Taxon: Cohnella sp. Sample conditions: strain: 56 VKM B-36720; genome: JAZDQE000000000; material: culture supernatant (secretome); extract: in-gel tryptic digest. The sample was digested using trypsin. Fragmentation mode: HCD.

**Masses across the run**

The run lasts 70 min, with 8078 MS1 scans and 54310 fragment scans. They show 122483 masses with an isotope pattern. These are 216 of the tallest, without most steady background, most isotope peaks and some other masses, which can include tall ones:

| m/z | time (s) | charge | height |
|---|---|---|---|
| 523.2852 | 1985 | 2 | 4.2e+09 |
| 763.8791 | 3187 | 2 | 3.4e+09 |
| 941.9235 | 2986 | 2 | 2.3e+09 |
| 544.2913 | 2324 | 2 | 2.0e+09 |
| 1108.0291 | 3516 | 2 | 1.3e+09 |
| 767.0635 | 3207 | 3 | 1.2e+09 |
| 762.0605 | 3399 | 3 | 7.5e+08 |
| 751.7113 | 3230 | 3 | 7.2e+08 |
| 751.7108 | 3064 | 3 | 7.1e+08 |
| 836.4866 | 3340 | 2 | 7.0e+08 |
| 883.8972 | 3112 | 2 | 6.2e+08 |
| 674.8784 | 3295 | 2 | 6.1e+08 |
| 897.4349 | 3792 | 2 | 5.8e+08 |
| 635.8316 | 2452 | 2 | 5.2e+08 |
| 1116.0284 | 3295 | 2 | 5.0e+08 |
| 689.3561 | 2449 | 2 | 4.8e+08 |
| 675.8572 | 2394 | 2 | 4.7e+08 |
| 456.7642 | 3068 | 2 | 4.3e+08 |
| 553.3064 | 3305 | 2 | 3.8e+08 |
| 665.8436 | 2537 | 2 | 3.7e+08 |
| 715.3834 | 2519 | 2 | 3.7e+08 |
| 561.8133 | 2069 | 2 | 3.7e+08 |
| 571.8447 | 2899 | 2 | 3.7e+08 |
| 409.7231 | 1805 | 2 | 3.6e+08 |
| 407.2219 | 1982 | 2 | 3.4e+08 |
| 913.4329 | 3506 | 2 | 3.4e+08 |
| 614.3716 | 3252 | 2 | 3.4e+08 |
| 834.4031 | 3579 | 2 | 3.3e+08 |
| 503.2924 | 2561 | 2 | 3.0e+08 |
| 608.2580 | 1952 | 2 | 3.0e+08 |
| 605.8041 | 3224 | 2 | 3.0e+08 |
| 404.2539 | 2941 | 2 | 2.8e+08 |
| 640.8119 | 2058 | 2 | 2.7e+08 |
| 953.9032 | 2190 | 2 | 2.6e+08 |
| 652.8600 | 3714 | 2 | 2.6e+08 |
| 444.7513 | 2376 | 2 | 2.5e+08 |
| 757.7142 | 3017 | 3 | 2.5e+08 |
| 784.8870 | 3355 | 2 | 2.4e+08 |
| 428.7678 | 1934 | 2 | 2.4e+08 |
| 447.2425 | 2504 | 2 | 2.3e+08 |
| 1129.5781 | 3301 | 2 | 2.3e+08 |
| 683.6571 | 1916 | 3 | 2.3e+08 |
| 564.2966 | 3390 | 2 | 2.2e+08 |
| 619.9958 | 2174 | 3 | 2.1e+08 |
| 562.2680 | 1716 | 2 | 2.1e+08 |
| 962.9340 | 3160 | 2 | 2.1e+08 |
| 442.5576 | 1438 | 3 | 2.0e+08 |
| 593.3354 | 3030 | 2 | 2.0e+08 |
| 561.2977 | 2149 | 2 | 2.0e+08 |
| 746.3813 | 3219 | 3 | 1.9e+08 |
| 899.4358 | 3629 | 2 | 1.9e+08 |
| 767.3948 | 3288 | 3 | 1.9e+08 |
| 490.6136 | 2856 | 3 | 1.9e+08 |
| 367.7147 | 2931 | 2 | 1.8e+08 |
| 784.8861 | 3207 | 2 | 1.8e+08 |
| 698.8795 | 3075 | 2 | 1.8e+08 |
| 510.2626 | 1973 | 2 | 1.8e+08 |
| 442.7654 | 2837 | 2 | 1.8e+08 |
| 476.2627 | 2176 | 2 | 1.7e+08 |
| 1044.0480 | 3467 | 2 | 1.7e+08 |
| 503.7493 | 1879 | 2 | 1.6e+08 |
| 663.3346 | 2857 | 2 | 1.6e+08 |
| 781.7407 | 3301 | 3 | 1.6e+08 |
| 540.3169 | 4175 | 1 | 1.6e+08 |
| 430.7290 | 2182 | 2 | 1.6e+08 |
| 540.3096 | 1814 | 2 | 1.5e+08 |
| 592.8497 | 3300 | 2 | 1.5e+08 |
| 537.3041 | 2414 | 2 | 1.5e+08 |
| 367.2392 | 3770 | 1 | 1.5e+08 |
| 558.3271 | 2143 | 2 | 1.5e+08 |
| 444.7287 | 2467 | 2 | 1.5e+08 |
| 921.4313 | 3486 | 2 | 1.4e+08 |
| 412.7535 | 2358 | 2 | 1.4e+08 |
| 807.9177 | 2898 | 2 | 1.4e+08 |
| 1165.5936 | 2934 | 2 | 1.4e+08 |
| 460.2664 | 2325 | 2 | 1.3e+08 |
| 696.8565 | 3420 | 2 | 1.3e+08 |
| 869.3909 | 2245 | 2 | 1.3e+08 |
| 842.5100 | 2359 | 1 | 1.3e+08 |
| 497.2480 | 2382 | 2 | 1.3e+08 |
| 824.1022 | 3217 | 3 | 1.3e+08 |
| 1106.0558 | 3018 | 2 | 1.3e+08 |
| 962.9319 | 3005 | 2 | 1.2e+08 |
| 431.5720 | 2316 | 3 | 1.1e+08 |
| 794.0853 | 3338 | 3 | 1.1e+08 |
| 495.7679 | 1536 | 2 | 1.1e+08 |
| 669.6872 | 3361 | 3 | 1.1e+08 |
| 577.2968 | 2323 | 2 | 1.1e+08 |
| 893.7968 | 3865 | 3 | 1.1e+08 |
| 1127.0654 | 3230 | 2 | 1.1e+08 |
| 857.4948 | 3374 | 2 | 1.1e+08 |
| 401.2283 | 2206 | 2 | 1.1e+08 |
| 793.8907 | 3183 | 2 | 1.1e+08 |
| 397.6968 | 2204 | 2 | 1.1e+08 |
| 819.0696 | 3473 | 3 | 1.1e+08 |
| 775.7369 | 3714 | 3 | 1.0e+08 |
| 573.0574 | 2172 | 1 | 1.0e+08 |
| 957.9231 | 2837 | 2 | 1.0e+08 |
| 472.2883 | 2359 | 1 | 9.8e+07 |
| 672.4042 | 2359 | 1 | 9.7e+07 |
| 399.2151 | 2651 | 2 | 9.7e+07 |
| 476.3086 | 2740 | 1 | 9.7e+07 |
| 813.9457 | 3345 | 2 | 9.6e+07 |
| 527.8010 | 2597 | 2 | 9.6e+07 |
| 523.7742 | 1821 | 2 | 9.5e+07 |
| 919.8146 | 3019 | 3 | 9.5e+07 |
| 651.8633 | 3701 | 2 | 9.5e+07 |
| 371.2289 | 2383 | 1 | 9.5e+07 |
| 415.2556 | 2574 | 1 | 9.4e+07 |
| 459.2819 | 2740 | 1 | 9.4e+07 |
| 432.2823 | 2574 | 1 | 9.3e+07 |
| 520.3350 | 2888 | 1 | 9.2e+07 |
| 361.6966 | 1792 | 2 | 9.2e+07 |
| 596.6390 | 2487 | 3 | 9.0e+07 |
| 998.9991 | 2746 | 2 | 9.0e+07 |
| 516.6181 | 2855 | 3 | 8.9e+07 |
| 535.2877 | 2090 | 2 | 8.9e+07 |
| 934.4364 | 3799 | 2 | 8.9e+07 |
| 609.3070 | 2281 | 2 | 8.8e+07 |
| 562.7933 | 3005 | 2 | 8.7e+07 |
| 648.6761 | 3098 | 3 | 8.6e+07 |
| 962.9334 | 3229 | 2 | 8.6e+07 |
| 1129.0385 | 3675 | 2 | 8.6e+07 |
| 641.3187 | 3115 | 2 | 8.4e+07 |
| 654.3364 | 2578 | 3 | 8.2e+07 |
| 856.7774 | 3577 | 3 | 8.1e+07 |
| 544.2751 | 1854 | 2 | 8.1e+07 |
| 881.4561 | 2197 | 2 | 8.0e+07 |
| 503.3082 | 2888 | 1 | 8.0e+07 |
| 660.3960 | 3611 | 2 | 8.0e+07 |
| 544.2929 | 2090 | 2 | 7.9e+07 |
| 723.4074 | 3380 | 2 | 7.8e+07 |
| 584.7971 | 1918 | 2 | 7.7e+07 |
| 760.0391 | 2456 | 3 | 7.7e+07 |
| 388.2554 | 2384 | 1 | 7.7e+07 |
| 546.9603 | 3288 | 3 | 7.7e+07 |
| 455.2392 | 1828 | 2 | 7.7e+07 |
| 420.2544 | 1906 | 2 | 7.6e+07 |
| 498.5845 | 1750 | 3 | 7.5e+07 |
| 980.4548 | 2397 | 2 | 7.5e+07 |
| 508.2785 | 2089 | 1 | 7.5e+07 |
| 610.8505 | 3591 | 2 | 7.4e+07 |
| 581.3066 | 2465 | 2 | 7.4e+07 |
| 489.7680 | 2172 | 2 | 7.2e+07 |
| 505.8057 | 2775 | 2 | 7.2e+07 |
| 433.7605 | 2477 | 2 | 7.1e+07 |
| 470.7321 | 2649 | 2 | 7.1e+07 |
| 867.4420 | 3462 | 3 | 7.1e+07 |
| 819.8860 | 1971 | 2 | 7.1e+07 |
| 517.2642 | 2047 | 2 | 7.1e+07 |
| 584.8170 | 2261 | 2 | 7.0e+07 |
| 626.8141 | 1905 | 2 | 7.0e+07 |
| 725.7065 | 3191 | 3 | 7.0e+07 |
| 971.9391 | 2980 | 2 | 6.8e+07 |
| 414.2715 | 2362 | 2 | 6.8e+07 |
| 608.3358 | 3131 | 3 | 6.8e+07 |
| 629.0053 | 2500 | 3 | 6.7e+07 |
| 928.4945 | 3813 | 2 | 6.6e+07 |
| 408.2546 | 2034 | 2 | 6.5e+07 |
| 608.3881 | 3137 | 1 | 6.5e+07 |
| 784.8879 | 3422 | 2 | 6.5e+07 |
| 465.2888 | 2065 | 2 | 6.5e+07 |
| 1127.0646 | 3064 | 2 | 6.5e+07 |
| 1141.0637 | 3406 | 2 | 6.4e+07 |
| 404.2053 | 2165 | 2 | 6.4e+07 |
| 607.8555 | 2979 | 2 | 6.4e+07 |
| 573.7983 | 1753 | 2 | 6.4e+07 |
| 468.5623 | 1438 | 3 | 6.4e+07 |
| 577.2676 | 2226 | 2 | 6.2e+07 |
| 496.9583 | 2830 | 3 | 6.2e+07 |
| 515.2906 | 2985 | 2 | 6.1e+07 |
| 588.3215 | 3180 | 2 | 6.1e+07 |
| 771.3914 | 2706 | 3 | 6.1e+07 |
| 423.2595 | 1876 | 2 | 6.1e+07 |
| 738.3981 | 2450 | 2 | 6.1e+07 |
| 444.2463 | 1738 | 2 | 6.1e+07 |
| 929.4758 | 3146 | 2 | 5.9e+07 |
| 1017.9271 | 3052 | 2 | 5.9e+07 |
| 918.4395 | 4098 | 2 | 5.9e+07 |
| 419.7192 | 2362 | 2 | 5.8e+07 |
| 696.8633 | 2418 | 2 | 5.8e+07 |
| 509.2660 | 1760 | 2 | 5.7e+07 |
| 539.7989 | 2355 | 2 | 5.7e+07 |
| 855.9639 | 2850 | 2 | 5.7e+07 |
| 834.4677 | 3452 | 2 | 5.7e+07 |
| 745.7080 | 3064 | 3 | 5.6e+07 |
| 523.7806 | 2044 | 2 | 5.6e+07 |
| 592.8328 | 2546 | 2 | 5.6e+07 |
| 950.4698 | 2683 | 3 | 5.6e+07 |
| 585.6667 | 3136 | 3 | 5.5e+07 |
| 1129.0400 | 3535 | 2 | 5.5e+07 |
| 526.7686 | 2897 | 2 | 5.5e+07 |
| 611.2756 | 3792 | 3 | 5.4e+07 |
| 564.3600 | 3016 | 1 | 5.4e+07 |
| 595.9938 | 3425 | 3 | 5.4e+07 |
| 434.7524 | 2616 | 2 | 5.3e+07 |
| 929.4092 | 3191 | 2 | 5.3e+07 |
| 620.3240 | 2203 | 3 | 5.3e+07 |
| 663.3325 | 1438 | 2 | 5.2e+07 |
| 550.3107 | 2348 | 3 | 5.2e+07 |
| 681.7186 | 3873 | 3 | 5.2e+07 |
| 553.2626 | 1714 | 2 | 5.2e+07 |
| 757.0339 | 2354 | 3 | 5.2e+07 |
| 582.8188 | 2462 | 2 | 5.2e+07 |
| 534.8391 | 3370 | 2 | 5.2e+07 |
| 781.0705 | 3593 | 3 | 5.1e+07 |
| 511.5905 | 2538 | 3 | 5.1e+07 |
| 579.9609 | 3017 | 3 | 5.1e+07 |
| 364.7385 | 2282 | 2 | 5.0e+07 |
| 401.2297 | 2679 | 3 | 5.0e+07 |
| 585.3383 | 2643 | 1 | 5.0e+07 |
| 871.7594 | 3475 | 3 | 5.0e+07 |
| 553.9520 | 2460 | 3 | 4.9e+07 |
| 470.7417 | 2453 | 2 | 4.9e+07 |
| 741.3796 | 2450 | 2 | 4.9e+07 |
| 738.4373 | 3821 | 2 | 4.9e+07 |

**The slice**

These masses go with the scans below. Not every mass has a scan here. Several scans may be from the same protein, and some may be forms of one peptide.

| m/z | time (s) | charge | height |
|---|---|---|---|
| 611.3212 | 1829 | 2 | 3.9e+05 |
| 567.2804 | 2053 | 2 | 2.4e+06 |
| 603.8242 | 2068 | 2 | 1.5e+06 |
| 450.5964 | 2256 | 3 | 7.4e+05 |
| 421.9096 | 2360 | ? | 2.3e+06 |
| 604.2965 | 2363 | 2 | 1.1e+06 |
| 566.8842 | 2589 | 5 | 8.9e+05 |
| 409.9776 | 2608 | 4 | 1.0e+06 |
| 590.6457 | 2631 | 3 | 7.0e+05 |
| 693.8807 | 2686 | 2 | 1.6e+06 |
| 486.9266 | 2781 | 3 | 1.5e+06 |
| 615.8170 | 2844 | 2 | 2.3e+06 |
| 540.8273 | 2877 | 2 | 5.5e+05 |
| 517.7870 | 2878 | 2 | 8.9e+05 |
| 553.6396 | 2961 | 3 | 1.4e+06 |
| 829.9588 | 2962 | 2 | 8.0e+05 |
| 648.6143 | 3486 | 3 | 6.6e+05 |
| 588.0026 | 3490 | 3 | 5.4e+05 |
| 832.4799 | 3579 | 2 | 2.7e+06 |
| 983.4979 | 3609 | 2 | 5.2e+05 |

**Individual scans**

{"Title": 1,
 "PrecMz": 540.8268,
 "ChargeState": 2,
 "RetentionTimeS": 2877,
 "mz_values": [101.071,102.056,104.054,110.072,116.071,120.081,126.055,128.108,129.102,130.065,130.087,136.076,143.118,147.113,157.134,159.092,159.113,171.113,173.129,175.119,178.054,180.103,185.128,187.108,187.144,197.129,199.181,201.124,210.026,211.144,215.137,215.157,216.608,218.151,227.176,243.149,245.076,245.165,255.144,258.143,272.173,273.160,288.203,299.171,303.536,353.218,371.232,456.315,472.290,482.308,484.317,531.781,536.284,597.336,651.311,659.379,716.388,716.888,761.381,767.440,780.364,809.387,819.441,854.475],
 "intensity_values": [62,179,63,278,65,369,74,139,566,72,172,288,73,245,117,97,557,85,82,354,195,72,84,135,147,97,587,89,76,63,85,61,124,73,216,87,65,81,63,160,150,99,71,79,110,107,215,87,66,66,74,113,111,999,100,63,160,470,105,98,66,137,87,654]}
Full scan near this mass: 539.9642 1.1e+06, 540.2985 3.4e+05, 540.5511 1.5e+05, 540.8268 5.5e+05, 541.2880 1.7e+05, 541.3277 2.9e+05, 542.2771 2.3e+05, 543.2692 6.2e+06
Call: LLSGIPEPVR, 95%
Source protein: Helix-turn-helix domain-containing protein (KB449_28090, A0ABT6TPR5, Cohnella hashimotonis)
Matched peaks: y5 597.336, y8 854.475, a2 199.181, y1 175.119, b2 227.176, b4 371.232, immonium E 102.056, internal LSG 258.143, b4-H2O 353.218, y7 767.440, y5^2+ 299.171, b5 484.317

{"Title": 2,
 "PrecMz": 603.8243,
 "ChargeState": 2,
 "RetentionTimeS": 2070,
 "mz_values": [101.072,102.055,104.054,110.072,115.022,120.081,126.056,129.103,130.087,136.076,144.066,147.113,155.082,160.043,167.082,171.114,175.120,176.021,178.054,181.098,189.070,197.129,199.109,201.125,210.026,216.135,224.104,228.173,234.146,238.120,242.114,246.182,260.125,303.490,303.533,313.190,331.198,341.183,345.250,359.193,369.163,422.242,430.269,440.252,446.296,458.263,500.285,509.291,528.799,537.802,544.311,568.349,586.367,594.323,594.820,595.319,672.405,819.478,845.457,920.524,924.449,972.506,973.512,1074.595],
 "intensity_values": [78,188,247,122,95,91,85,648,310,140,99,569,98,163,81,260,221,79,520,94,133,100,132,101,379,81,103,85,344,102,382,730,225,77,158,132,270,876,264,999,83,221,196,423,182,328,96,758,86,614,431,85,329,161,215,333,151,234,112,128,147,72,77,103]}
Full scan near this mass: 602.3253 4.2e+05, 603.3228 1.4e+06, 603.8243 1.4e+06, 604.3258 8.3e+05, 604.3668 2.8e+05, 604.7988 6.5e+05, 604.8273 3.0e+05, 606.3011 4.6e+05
Call: MGPTFKPNVSK isolated at M+1, 99%
Source protein: Large ribosomal subunit protein bL34 (rpmH, A0A3D9KB49, Cohnella phaseoli)
Matched peaks: y9^2+ 509.291, y1-H2O 129.103, y10^2+ 537.802, y1 147.113, y5 544.311, y2 234.146, y1-NH3 130.087, immonium M 104.054, y7 819.478, p-H2O^2+ isotope 594.820, p-H2O^2+ 594.323, y6 672.405, b2 189.070, y8 920.524, y10 1074.595, y9-H2O^2+ 500.285, immonium F 120.081, y10-H2O^2+ 528.799, b4-H2O 369.163, y2-H2O 216.135, b9 isotope 973.512, b9 972.506

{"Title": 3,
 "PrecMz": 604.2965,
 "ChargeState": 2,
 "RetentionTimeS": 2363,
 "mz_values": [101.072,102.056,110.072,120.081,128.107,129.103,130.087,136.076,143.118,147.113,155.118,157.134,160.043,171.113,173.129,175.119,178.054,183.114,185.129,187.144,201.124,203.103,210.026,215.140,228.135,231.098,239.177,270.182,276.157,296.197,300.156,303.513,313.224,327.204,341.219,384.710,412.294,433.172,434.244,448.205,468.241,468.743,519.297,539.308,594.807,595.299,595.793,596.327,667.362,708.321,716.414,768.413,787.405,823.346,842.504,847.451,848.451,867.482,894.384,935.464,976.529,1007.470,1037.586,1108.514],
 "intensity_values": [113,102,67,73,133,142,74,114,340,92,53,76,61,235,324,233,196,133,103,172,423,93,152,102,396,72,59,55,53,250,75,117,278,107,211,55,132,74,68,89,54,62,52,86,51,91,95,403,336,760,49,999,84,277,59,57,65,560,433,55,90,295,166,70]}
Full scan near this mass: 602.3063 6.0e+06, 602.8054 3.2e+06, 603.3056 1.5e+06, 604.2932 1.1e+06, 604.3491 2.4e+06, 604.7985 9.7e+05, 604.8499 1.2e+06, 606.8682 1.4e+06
Call: VTIADPYGDEK, 99%
Source protein: Copper amine oxidase (KB449_16030, A0ABT6TID6, Cohnella hashimotonis)
Matched peaks: y6 708.321, y8 894.384, b2 201.124, a2 173.129, y9 1007.470, y7 823.346, b3-H2O 296.197, y1-H2O 129.103, b2-H2O 183.114, immonium Y 136.076, immonium E 102.056, y1 147.113, y4 448.205, internal IAD 300.156, y1-NH3 130.087, internal DPYG 433.172, y10 1108.514, y2 276.157

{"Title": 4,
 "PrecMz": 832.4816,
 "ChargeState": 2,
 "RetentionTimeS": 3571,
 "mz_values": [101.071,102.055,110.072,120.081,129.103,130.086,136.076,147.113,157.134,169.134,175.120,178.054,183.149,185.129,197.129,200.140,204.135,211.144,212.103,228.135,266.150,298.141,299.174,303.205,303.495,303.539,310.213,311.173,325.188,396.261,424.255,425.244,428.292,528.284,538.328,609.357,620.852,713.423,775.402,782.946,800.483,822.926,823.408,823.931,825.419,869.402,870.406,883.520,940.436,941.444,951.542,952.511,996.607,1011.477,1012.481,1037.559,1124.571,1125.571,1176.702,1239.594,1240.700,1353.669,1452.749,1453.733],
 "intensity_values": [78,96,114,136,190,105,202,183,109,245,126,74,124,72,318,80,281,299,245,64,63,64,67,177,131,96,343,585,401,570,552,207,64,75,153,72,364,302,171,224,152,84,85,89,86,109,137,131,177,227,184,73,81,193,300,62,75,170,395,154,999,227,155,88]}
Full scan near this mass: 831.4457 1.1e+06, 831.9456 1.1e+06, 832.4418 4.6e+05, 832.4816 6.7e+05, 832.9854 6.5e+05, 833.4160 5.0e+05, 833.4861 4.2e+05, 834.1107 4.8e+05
Call: VPNIPM[Oxidation]LGLPAEIVGK, 99%
Source protein: Lipoprotein (KB449_30615, A0ABT6TSZ1, Cohnella hashimotonis)
Matched peaks: y12 1240.700, b3 311.173, a4 396.261, b4 424.255, internal PNI 325.188, y12-CH4SO 1176.702, y12^2+ 620.852, b2 197.129, y7 713.423, y2 204.135, a2 169.134, y15^2+ 782.946, y1-H2O 129.103, b9 951.542, y1 147.113, y3 303.205, p-CH4SO^2+ 800.483, y9 883.520, y1-NH3 130.086, immonium E 102.055, y10 996.607, internal PM[Oxidation]LGL 528.284, internal PAE 298.141
Probably mixed in: IPVIDLAASYDELSR [z=2] - y1 175.120, b2 211.144, b3 310.213, b5 538.328, y7 869.402, y8 940.436, y9 1011.477, y11 1239.594

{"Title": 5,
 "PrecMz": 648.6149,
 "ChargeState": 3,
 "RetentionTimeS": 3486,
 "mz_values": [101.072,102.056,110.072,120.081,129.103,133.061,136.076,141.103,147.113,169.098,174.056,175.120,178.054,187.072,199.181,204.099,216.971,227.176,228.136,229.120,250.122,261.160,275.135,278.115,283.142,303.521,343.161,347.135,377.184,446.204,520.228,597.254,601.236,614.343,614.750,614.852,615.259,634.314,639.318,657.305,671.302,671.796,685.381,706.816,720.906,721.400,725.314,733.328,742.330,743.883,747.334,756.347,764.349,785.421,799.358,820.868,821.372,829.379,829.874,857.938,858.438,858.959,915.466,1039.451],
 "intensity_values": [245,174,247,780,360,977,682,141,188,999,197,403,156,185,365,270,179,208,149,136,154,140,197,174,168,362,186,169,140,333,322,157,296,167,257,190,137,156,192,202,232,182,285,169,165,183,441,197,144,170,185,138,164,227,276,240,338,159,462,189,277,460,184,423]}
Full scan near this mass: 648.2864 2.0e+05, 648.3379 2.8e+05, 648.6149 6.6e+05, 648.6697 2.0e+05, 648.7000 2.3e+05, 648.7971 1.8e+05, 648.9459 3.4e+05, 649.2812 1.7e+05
Call: unidentified

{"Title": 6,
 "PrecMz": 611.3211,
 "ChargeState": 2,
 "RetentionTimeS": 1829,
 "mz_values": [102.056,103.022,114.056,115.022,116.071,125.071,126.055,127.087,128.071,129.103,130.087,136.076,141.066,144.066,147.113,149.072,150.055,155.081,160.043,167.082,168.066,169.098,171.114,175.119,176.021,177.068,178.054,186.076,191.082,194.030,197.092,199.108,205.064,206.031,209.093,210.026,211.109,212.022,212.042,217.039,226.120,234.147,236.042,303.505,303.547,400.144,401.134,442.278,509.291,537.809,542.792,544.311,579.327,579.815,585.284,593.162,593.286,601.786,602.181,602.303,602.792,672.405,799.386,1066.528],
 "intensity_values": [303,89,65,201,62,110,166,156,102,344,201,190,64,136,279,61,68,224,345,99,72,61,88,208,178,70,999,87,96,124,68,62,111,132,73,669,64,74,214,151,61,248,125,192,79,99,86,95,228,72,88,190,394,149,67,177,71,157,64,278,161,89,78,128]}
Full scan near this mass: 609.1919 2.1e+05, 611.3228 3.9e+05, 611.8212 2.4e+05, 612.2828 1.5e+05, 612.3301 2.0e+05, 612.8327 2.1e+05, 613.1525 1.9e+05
Call: M[Oxidation]GPTFKPNVSK, 99%
Source protein: Large ribosomal subunit protein bL34 (rpmH, A0A3D9KB49, Cohnella phaseoli)
Matched peaks: y1-H2O 129.103, y1 147.113, y2 234.147, y9^2+ 509.291, y1-NH3 130.087, y5 544.311, b2 205.064, y6 672.405, a2 177.068, b2-CH4SO 141.066

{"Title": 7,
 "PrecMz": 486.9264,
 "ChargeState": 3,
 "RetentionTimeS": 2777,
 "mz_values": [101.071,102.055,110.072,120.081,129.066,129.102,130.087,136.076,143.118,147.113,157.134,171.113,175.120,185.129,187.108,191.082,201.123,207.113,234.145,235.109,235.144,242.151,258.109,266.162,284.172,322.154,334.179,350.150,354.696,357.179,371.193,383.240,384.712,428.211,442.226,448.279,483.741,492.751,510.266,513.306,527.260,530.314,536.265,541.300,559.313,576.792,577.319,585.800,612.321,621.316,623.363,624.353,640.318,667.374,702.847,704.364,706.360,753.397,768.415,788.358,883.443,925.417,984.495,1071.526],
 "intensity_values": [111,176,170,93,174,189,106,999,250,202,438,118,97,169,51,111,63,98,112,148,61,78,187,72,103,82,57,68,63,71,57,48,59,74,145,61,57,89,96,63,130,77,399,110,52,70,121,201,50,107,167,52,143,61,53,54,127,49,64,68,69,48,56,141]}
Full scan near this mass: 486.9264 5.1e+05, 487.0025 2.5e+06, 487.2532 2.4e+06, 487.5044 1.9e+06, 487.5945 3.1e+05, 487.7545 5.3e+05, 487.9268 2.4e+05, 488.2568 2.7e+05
Call: LGHFANIEETLSK, 99%
Source protein: DivIVA domain-containing protein (KB449_16310, A0ABT6TIA2, Cohnella hashimotonis)
Matched peaks: a2 143.118, y1 147.113, y1-H2O 129.102, immonium E 102.055, immonium H 110.072, b6 640.318, y6 706.360, y5 577.319, b2 171.113, y2 234.145, y1-NH3 130.087, immonium F 120.081, internal ANIE 428.211, internal NIE 357.179, y4 448.279, y5-H2O 559.313, b7 753.397

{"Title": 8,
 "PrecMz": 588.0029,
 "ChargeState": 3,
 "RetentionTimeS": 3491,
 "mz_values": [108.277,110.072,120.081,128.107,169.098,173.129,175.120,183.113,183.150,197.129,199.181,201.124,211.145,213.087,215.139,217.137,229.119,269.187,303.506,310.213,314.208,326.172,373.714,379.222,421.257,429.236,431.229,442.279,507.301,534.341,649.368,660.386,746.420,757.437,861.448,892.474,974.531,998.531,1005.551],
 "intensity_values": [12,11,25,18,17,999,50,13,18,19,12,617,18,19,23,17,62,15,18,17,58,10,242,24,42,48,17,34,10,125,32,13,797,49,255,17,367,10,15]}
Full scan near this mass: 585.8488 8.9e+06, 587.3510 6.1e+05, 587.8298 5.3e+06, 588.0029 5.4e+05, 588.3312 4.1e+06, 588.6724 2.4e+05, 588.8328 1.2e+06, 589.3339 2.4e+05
Call: MINVHPSLLPAFPGIR, 90%
Source protein: Phosphoribosylglycinamide formyltransferase (purN, A0ABT6TN05, Cohnella hashimotonis)
Matched peaks: y1 175.120, y7 757.437, y4 442.279, immonium F 120.081, y7^2+ 379.222, a2 217.137, b8 892.474, b9 1005.551, y6 660.386, immonium H 110.072

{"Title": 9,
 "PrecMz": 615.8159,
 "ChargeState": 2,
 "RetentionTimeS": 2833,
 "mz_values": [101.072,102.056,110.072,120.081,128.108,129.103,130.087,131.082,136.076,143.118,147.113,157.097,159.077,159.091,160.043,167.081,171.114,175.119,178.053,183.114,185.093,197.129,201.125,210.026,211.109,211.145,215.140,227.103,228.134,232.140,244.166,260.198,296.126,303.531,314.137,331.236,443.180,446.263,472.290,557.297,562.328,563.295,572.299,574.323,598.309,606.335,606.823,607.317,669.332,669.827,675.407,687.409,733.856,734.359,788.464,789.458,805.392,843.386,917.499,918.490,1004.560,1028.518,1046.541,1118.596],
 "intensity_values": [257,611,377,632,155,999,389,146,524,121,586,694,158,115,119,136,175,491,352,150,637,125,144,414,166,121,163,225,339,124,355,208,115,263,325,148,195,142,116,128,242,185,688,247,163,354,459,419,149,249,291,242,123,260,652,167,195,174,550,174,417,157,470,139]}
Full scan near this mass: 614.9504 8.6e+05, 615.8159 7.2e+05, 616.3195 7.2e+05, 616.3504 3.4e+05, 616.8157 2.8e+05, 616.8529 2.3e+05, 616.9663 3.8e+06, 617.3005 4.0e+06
Call: [Delta:H(2)C(2)]-SAEETLQDALK, 80%
Source protein: Lipoprotein (KB449_30615, A0ABT6TSZ1, Cohnella hashimotonis), if the peptide is right
Matched peaks: y1-H2O 129.103, a2 157.097, y7 788.464, b2 185.093, immonium E 102.056, y1 147.113, y8 917.499, y9 1046.541, y1-NH3 130.087, b3 314.137, immonium Q 101.072, y5 574.323, y6 687.409, y2 260.198, b4 443.180, y3 331.236, y4 446.263, b2-H2O 167.081, y5-NH3 557.297, b3-H2O 296.126

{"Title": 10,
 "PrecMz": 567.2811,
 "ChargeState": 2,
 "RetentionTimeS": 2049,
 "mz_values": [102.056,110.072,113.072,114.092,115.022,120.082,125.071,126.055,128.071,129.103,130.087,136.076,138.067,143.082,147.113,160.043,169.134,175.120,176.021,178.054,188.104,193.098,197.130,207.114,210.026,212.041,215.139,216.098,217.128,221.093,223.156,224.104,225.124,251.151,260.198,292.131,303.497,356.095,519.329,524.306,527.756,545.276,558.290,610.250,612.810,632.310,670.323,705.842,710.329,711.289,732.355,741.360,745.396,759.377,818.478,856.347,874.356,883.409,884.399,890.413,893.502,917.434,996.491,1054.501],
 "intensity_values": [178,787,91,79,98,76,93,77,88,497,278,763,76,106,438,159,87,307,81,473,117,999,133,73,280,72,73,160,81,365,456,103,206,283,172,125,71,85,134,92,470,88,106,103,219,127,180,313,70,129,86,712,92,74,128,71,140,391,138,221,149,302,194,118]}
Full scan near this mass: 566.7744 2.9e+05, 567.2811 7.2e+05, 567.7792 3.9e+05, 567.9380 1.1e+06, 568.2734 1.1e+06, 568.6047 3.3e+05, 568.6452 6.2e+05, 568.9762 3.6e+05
Call: HIDEDTYLK, 99%
Source protein: Lipoprotein (KB449_30615, A0ABT6TSZ1, Cohnella hashimotonis)
Matched peaks: immonium H 110.072, immonium Y 136.076, y1-H2O 129.103, a2 223.156, y1 147.113, y7 883.409, b2 251.151, y1-NH3 130.087, y8 996.491, immonium E 102.056, y2 260.198, b7 874.356, b6 711.289, b5 610.250, y4 524.306, b7-H2O 856.347

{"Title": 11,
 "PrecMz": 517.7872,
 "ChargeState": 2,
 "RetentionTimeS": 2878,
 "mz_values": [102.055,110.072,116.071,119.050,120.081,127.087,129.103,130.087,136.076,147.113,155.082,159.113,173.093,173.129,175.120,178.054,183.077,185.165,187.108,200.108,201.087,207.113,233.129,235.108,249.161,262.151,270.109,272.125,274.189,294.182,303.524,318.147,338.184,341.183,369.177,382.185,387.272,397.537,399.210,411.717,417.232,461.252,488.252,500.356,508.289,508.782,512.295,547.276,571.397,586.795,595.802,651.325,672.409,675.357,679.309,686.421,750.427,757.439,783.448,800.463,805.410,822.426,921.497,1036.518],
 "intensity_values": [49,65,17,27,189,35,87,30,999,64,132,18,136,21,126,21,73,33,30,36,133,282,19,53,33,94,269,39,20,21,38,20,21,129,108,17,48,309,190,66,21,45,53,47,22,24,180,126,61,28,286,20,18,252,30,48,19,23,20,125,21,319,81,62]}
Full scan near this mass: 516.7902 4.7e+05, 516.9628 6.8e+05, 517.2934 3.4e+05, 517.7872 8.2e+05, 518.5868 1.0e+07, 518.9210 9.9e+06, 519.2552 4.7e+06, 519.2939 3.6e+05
Call: SFNDAILVR, 99%
Source protein: Helix-turn-helix domain-containing protein (KB449_28090, A0ABT6TPR5, Cohnella hashimotonis)
Matched peaks: a2 207.113, immonium F 120.081, y1 175.120, y7 800.463, y5 571.397, b2 235.108, y6 686.421, y3 387.272, y4 500.356, p-H2O^2+ 508.782, y2 274.189

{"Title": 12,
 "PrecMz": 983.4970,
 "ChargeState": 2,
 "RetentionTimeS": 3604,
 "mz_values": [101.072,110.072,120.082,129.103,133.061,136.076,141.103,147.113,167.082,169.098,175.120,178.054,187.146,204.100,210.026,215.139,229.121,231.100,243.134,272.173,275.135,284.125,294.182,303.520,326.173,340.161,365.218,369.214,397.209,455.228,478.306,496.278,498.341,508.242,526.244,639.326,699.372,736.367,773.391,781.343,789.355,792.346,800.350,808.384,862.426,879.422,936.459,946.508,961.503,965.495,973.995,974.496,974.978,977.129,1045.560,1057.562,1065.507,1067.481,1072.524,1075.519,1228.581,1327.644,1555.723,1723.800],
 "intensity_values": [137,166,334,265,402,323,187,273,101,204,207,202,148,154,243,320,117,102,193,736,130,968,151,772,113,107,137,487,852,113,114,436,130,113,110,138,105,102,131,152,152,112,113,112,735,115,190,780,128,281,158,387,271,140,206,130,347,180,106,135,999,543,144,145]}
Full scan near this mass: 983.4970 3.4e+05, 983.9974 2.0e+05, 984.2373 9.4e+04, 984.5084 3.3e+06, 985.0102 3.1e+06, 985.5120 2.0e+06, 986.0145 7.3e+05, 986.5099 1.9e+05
Call: EIPADIVYEDEDVLAFK, 99%
Source protein: Histidine triad nucleotide-binding protein (KB449_16750, A0ABT6TK50, Cohnella hashimotonis)
Matched peaks: y10 1228.581, internal PAD 284.125, internal IPAD 397.209, y15^2+ 862.426, y11 1327.644, internal PADIV 496.278, p-H2O^2+ 974.496, y9 1065.507, immonium F 120.082, immonium Y 136.076, a2 215.139, y1 147.113, p-NH3^2+ 974.978, y1-H2O 129.103, b2 243.134, y8 936.459, y2 294.182, y13 1555.723, b6 639.326, y3 365.218, y4 478.306, b5-H2O 508.242, b5 526.244

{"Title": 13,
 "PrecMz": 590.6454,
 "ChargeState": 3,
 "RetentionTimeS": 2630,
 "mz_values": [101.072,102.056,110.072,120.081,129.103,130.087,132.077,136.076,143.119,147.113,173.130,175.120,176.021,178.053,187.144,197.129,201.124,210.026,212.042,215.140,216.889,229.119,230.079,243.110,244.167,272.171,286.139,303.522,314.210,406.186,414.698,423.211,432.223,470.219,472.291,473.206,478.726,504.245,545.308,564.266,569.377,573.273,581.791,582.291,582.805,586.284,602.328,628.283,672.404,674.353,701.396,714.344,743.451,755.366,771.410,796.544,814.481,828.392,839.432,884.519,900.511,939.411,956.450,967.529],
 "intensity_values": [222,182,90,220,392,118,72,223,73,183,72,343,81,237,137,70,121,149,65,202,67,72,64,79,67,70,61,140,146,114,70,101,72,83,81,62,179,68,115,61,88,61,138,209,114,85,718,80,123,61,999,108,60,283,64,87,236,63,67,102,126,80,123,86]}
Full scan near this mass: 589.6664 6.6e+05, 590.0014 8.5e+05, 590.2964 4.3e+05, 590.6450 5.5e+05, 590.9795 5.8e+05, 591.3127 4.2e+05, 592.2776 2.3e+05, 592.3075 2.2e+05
Call: DNKDLQNQIVGLQER, 99%
Source protein: DivIVA domain-containing protein (KB449_16310, A0ABT6TIA2, Cohnella hashimotonis)
Matched peaks: y6 701.396, y5 602.328, y1 175.120, y7 814.481, immonium Q 101.072, immonium E 102.056, b8^2+ 478.726, b8 956.450, y4 545.308, b7-NH3^2+ 406.186, b6 714.344, b5 586.284, b8-NH3^2+ 470.219, b8-NH3 939.411, y3 432.223, b7^2+ 414.698, b2 230.079, b7 828.392, b4 473.206

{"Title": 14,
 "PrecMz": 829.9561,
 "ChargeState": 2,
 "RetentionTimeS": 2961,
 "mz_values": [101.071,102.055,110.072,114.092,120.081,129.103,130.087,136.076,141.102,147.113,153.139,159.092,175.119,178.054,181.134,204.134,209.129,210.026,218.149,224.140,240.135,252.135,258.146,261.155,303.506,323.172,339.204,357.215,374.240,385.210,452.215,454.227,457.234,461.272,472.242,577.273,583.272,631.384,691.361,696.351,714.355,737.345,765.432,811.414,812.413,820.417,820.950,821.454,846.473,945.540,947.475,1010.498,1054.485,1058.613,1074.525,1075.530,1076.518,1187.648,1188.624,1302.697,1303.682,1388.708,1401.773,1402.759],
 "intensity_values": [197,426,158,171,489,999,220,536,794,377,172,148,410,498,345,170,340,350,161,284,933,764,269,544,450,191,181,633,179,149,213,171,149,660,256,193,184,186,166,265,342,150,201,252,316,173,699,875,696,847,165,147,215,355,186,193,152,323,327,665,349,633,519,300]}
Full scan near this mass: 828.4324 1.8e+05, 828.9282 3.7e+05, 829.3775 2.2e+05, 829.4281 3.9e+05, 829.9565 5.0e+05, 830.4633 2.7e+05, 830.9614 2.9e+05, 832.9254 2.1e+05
Call: EKVDEIVNTAVSLGGK, 99%
Source protein: Glyoxalase/Bleomycin resistance-like N-terminal domain-containing protein (DFP98_117150, A0A3D9JMA9, Cohnella phaseoli)
Matched peaks: y1-H2O 129.103, b2-H2O 240.135, p-NH3^2+ 821.454, y10 945.540, p-H2O^2+ 820.950, y9 846.473, y13 1302.697, y5 461.272, b3 357.215, y3 261.155, y14 1401.773, a1 102.055, y1 147.113, y11 1058.613, y12 1187.648, b2 258.146, b6-H2O 696.351, b4 472.242, y1-NH3 130.087, y15^2+ 765.432, y7 631.384, b5-H2O 583.272, b3-H2O 339.204, y4 374.240, b4-H2O 454.227, y2 204.134, b13-NH3^2+ 691.361, internal VDEI 457.234

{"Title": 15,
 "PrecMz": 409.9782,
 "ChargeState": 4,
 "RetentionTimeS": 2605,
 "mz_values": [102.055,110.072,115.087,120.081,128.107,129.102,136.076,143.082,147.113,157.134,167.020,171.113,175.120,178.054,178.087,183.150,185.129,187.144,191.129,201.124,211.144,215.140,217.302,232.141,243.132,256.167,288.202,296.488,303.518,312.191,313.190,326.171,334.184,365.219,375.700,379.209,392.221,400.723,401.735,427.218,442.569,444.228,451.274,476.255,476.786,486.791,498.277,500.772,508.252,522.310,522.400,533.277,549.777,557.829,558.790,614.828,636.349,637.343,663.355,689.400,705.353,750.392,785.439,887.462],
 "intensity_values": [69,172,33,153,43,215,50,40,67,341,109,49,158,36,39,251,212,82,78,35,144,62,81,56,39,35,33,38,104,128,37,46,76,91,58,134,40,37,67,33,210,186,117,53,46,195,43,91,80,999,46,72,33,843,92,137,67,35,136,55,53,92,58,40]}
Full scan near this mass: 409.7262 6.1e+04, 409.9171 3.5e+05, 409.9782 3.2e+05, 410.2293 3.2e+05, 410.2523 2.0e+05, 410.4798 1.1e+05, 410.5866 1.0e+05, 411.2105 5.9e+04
Call: PLTPLDIHNKEFGR, 99%
Source protein: DivIVA domain-containing protein (KB449_16310, A0ABT6TIA2, Cohnella hashimotonis)
Matched peaks: a2 183.150, y11^3+ 442.569, y7^2+ 444.228, immonium H 110.072, y1 175.120, immonium F 120.081, b2 211.144, y10^2+ 614.828, y11^2+ 663.355, y3 379.209, b3 312.191, y6 750.392, y8^2+ 500.772, y4 508.252, y8^3+ 334.184, immonium E 102.055, y5 636.349, y6^2+ 375.700, y2 232.141, y12^3+ 476.255, internal PLD 326.171, y7^3+ 296.488, internal TPLD 427.218, y9-NH3^2+ 549.777

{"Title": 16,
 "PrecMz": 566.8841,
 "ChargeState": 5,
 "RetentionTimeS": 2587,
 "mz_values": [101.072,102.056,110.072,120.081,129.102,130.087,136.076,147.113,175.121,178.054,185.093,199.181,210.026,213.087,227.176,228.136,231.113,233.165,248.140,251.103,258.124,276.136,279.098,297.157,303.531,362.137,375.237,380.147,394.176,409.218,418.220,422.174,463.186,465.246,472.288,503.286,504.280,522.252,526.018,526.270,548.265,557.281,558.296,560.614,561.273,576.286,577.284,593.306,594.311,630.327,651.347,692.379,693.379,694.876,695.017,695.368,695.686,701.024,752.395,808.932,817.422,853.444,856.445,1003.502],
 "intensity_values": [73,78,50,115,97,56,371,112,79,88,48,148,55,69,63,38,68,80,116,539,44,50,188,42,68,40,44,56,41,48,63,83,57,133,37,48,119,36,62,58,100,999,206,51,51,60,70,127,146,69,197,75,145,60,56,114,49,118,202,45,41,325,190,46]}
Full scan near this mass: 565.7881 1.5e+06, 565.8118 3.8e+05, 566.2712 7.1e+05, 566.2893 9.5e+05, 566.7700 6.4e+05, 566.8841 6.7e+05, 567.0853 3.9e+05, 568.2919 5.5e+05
Call: LINNC[Carbamidomethyl]NPDSGQEVYHVHLHVLGGEK isolated at M+1, 65%
Source protein: Histidine triad nucleotide-binding protein (KB449_16750, A0ABT6TK50, Cohnella hashimotonis), if the peptide is right
Matched peaks: immonium Y 136.076, a2 199.181, y19^3+ 701.024, y1 147.113, y1-H2O 129.102, immonium E 102.056, immonium Q 101.072, y17^3+ 630.327, b2 227.176, y12^2+ 694.876, y1-NH3 130.087, immonium H 110.072, y5 503.286, y14^2+ 808.932

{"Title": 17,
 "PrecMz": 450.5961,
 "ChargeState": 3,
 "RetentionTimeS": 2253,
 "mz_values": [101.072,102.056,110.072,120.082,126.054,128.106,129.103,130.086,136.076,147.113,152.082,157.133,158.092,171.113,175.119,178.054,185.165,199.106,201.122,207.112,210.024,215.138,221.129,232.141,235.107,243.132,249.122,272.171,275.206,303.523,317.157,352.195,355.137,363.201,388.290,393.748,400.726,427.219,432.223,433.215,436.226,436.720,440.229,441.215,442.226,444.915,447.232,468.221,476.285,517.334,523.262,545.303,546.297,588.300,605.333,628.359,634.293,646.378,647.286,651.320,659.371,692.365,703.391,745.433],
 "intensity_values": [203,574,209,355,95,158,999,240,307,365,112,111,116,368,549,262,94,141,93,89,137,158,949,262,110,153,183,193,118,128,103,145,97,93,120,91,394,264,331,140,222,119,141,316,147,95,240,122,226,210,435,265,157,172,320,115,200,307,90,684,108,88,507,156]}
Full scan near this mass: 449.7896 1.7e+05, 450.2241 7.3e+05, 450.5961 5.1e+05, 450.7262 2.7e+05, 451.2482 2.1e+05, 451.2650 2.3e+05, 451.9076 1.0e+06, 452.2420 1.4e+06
Call: KYALEVEELKK, 99%
Source protein: DivIVA domain-containing protein (KB449_16310, A0ABT6TIA2, Cohnella hashimotonis)
Matched peaks: y1-H2O 129.103, immonium E 102.056, y1 147.113, b5 605.333, immonium Y 136.076, y5 646.378, y1-NH3 130.086, b4 476.285, y4 517.334, b5-NH3 588.300, y6 745.433, y3 388.290, y2 275.206, y5-H2O 628.359, p-NH3^3+ 444.915, b3 363.201

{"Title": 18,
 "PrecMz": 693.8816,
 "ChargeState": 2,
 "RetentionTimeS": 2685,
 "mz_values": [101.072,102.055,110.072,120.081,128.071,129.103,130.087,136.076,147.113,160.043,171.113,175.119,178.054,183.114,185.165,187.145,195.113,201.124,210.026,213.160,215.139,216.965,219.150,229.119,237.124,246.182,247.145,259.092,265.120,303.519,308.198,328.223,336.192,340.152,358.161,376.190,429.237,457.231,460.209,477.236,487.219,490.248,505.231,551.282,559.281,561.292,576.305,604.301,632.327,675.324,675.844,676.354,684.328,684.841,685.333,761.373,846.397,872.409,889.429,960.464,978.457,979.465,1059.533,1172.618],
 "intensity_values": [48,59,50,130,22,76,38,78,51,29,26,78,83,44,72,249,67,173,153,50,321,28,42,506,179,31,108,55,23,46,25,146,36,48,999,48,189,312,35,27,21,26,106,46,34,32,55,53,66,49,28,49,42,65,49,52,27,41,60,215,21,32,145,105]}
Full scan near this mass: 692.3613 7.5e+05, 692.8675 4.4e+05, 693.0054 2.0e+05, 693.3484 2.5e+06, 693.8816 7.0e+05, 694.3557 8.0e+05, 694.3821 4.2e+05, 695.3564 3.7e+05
Call: TIIVAQEAADEVK, 99%
Source protein: DivIVA domain-containing protein (KB449_16310, A0ABT6TIA2, Cohnella hashimotonis)
Matched peaks: b2 215.139, a2 187.145, y9 960.464, b3 328.223, y10 1059.533, y11 1172.618, y1-H2O 129.103, y6 632.327, y8 889.429, immonium E 102.055, y7 761.373, y1 147.113, immonium Q 101.072, y8-NH3 872.409, y1-NH3 130.087, y5 561.292, y2 246.182, y4 490.248

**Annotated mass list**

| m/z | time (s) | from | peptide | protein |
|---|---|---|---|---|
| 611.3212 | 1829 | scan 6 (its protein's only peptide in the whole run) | M[Oxidation]GPTFKPNVSK | rpmH (rests on one peptide) |
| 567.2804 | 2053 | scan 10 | HIDEDTYLK | Lipoprotein (A0ABT6TSZ1) |
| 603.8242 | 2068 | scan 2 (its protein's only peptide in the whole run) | MGPTFKPNVSK isolated at M+1 | rpmH (rests on one peptide) |
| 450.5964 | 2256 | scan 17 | KYALEVEELKK | DivIVA domain-containing protein (A0ABT6TIA2) |
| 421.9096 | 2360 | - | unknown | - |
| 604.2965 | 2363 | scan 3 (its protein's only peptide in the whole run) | VTIADPYGDEK | Copper amine oxidase (A0ABT6TID6) (rests on one peptide) |
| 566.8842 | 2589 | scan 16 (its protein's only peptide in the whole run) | LINNC[Carbamidomethyl]NPDSGQEVYHVHLHVLGGEK isolated at M+1 (uncertain) | Histidine triad nucleotide-binding protein (A0ABT6TK50), if the peptide is right (rests on one peptide) |
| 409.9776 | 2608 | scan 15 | PLTPLDIHNKEFGR | DivIVA domain-containing protein (A0ABT6TIA2) |
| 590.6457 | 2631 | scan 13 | DNKDLQNQIVGLQER | DivIVA domain-containing protein (A0ABT6TIA2) |
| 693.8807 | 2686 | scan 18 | TIIVAQEAADEVK | DivIVA domain-containing protein (A0ABT6TIA2) |
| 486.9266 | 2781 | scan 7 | LGHFANIEETLSK | DivIVA domain-containing protein (A0ABT6TIA2) |
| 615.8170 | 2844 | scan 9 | [Delta:H(2)C(2)]-SAEETLQDALK (uncertain) | Lipoprotein (A0ABT6TSZ1), if the peptide is right |
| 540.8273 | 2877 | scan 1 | LLSGIPEPVR | Helix-turn-helix domain-containing protein (A0ABT6TPR5) |
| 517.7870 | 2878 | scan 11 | SFNDAILVR | Helix-turn-helix domain-containing protein (A0ABT6TPR5) |
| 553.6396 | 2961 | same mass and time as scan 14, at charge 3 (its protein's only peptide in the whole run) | EKVDEIVNTAVSLGGK | Glyoxalase/Bleomycin resistance-like N-terminal domain-containing protein (A0A3D9JMA9) (rests on one peptide) |
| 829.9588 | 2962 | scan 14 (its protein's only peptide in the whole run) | EKVDEIVNTAVSLGGK | Glyoxalase/Bleomycin resistance-like N-terminal domain-containing protein (A0A3D9JMA9) (rests on one peptide) |
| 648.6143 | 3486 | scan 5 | unknown | - |
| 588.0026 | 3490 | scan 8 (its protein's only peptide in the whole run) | MINVHPSLLPAFPGIR | purN (rests on one peptide) |
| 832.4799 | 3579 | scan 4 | VPNIPM[Oxidation]LGLPAEIVGK | Lipoprotein (A0ABT6TSZ1) |
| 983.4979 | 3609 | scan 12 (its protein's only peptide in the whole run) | EIPADIVYEDEDVLAFK | Histidine triad nucleotide-binding protein (A0ABT6TK50) (rests on one peptide) |

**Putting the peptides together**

- Scans 1 and 11: 2 peptides of Helix-turn-helix domain-containing protein (KB449_28090, A0ABT6TPR5, Cohnella hashimotonis). These scans cover residues 272-281 and 345-353 of its 365 residues.
- Scans 4 and 10: 2 peptides of Lipoprotein (KB449_30615, A0ABT6TSZ1, Cohnella hashimotonis). These scans cover residues 125-140 and 179-187 of its 358 residues. Scan 9 may belong here too.
- Scans 7, 13, 15, 17 and 18: 5 peptides of DivIVA domain-containing protein (KB449_16310, A0ABT6TIA2, Cohnella hashimotonis). These scans cover residues 2-15, 42-82 and 113-123 of its 170 residues.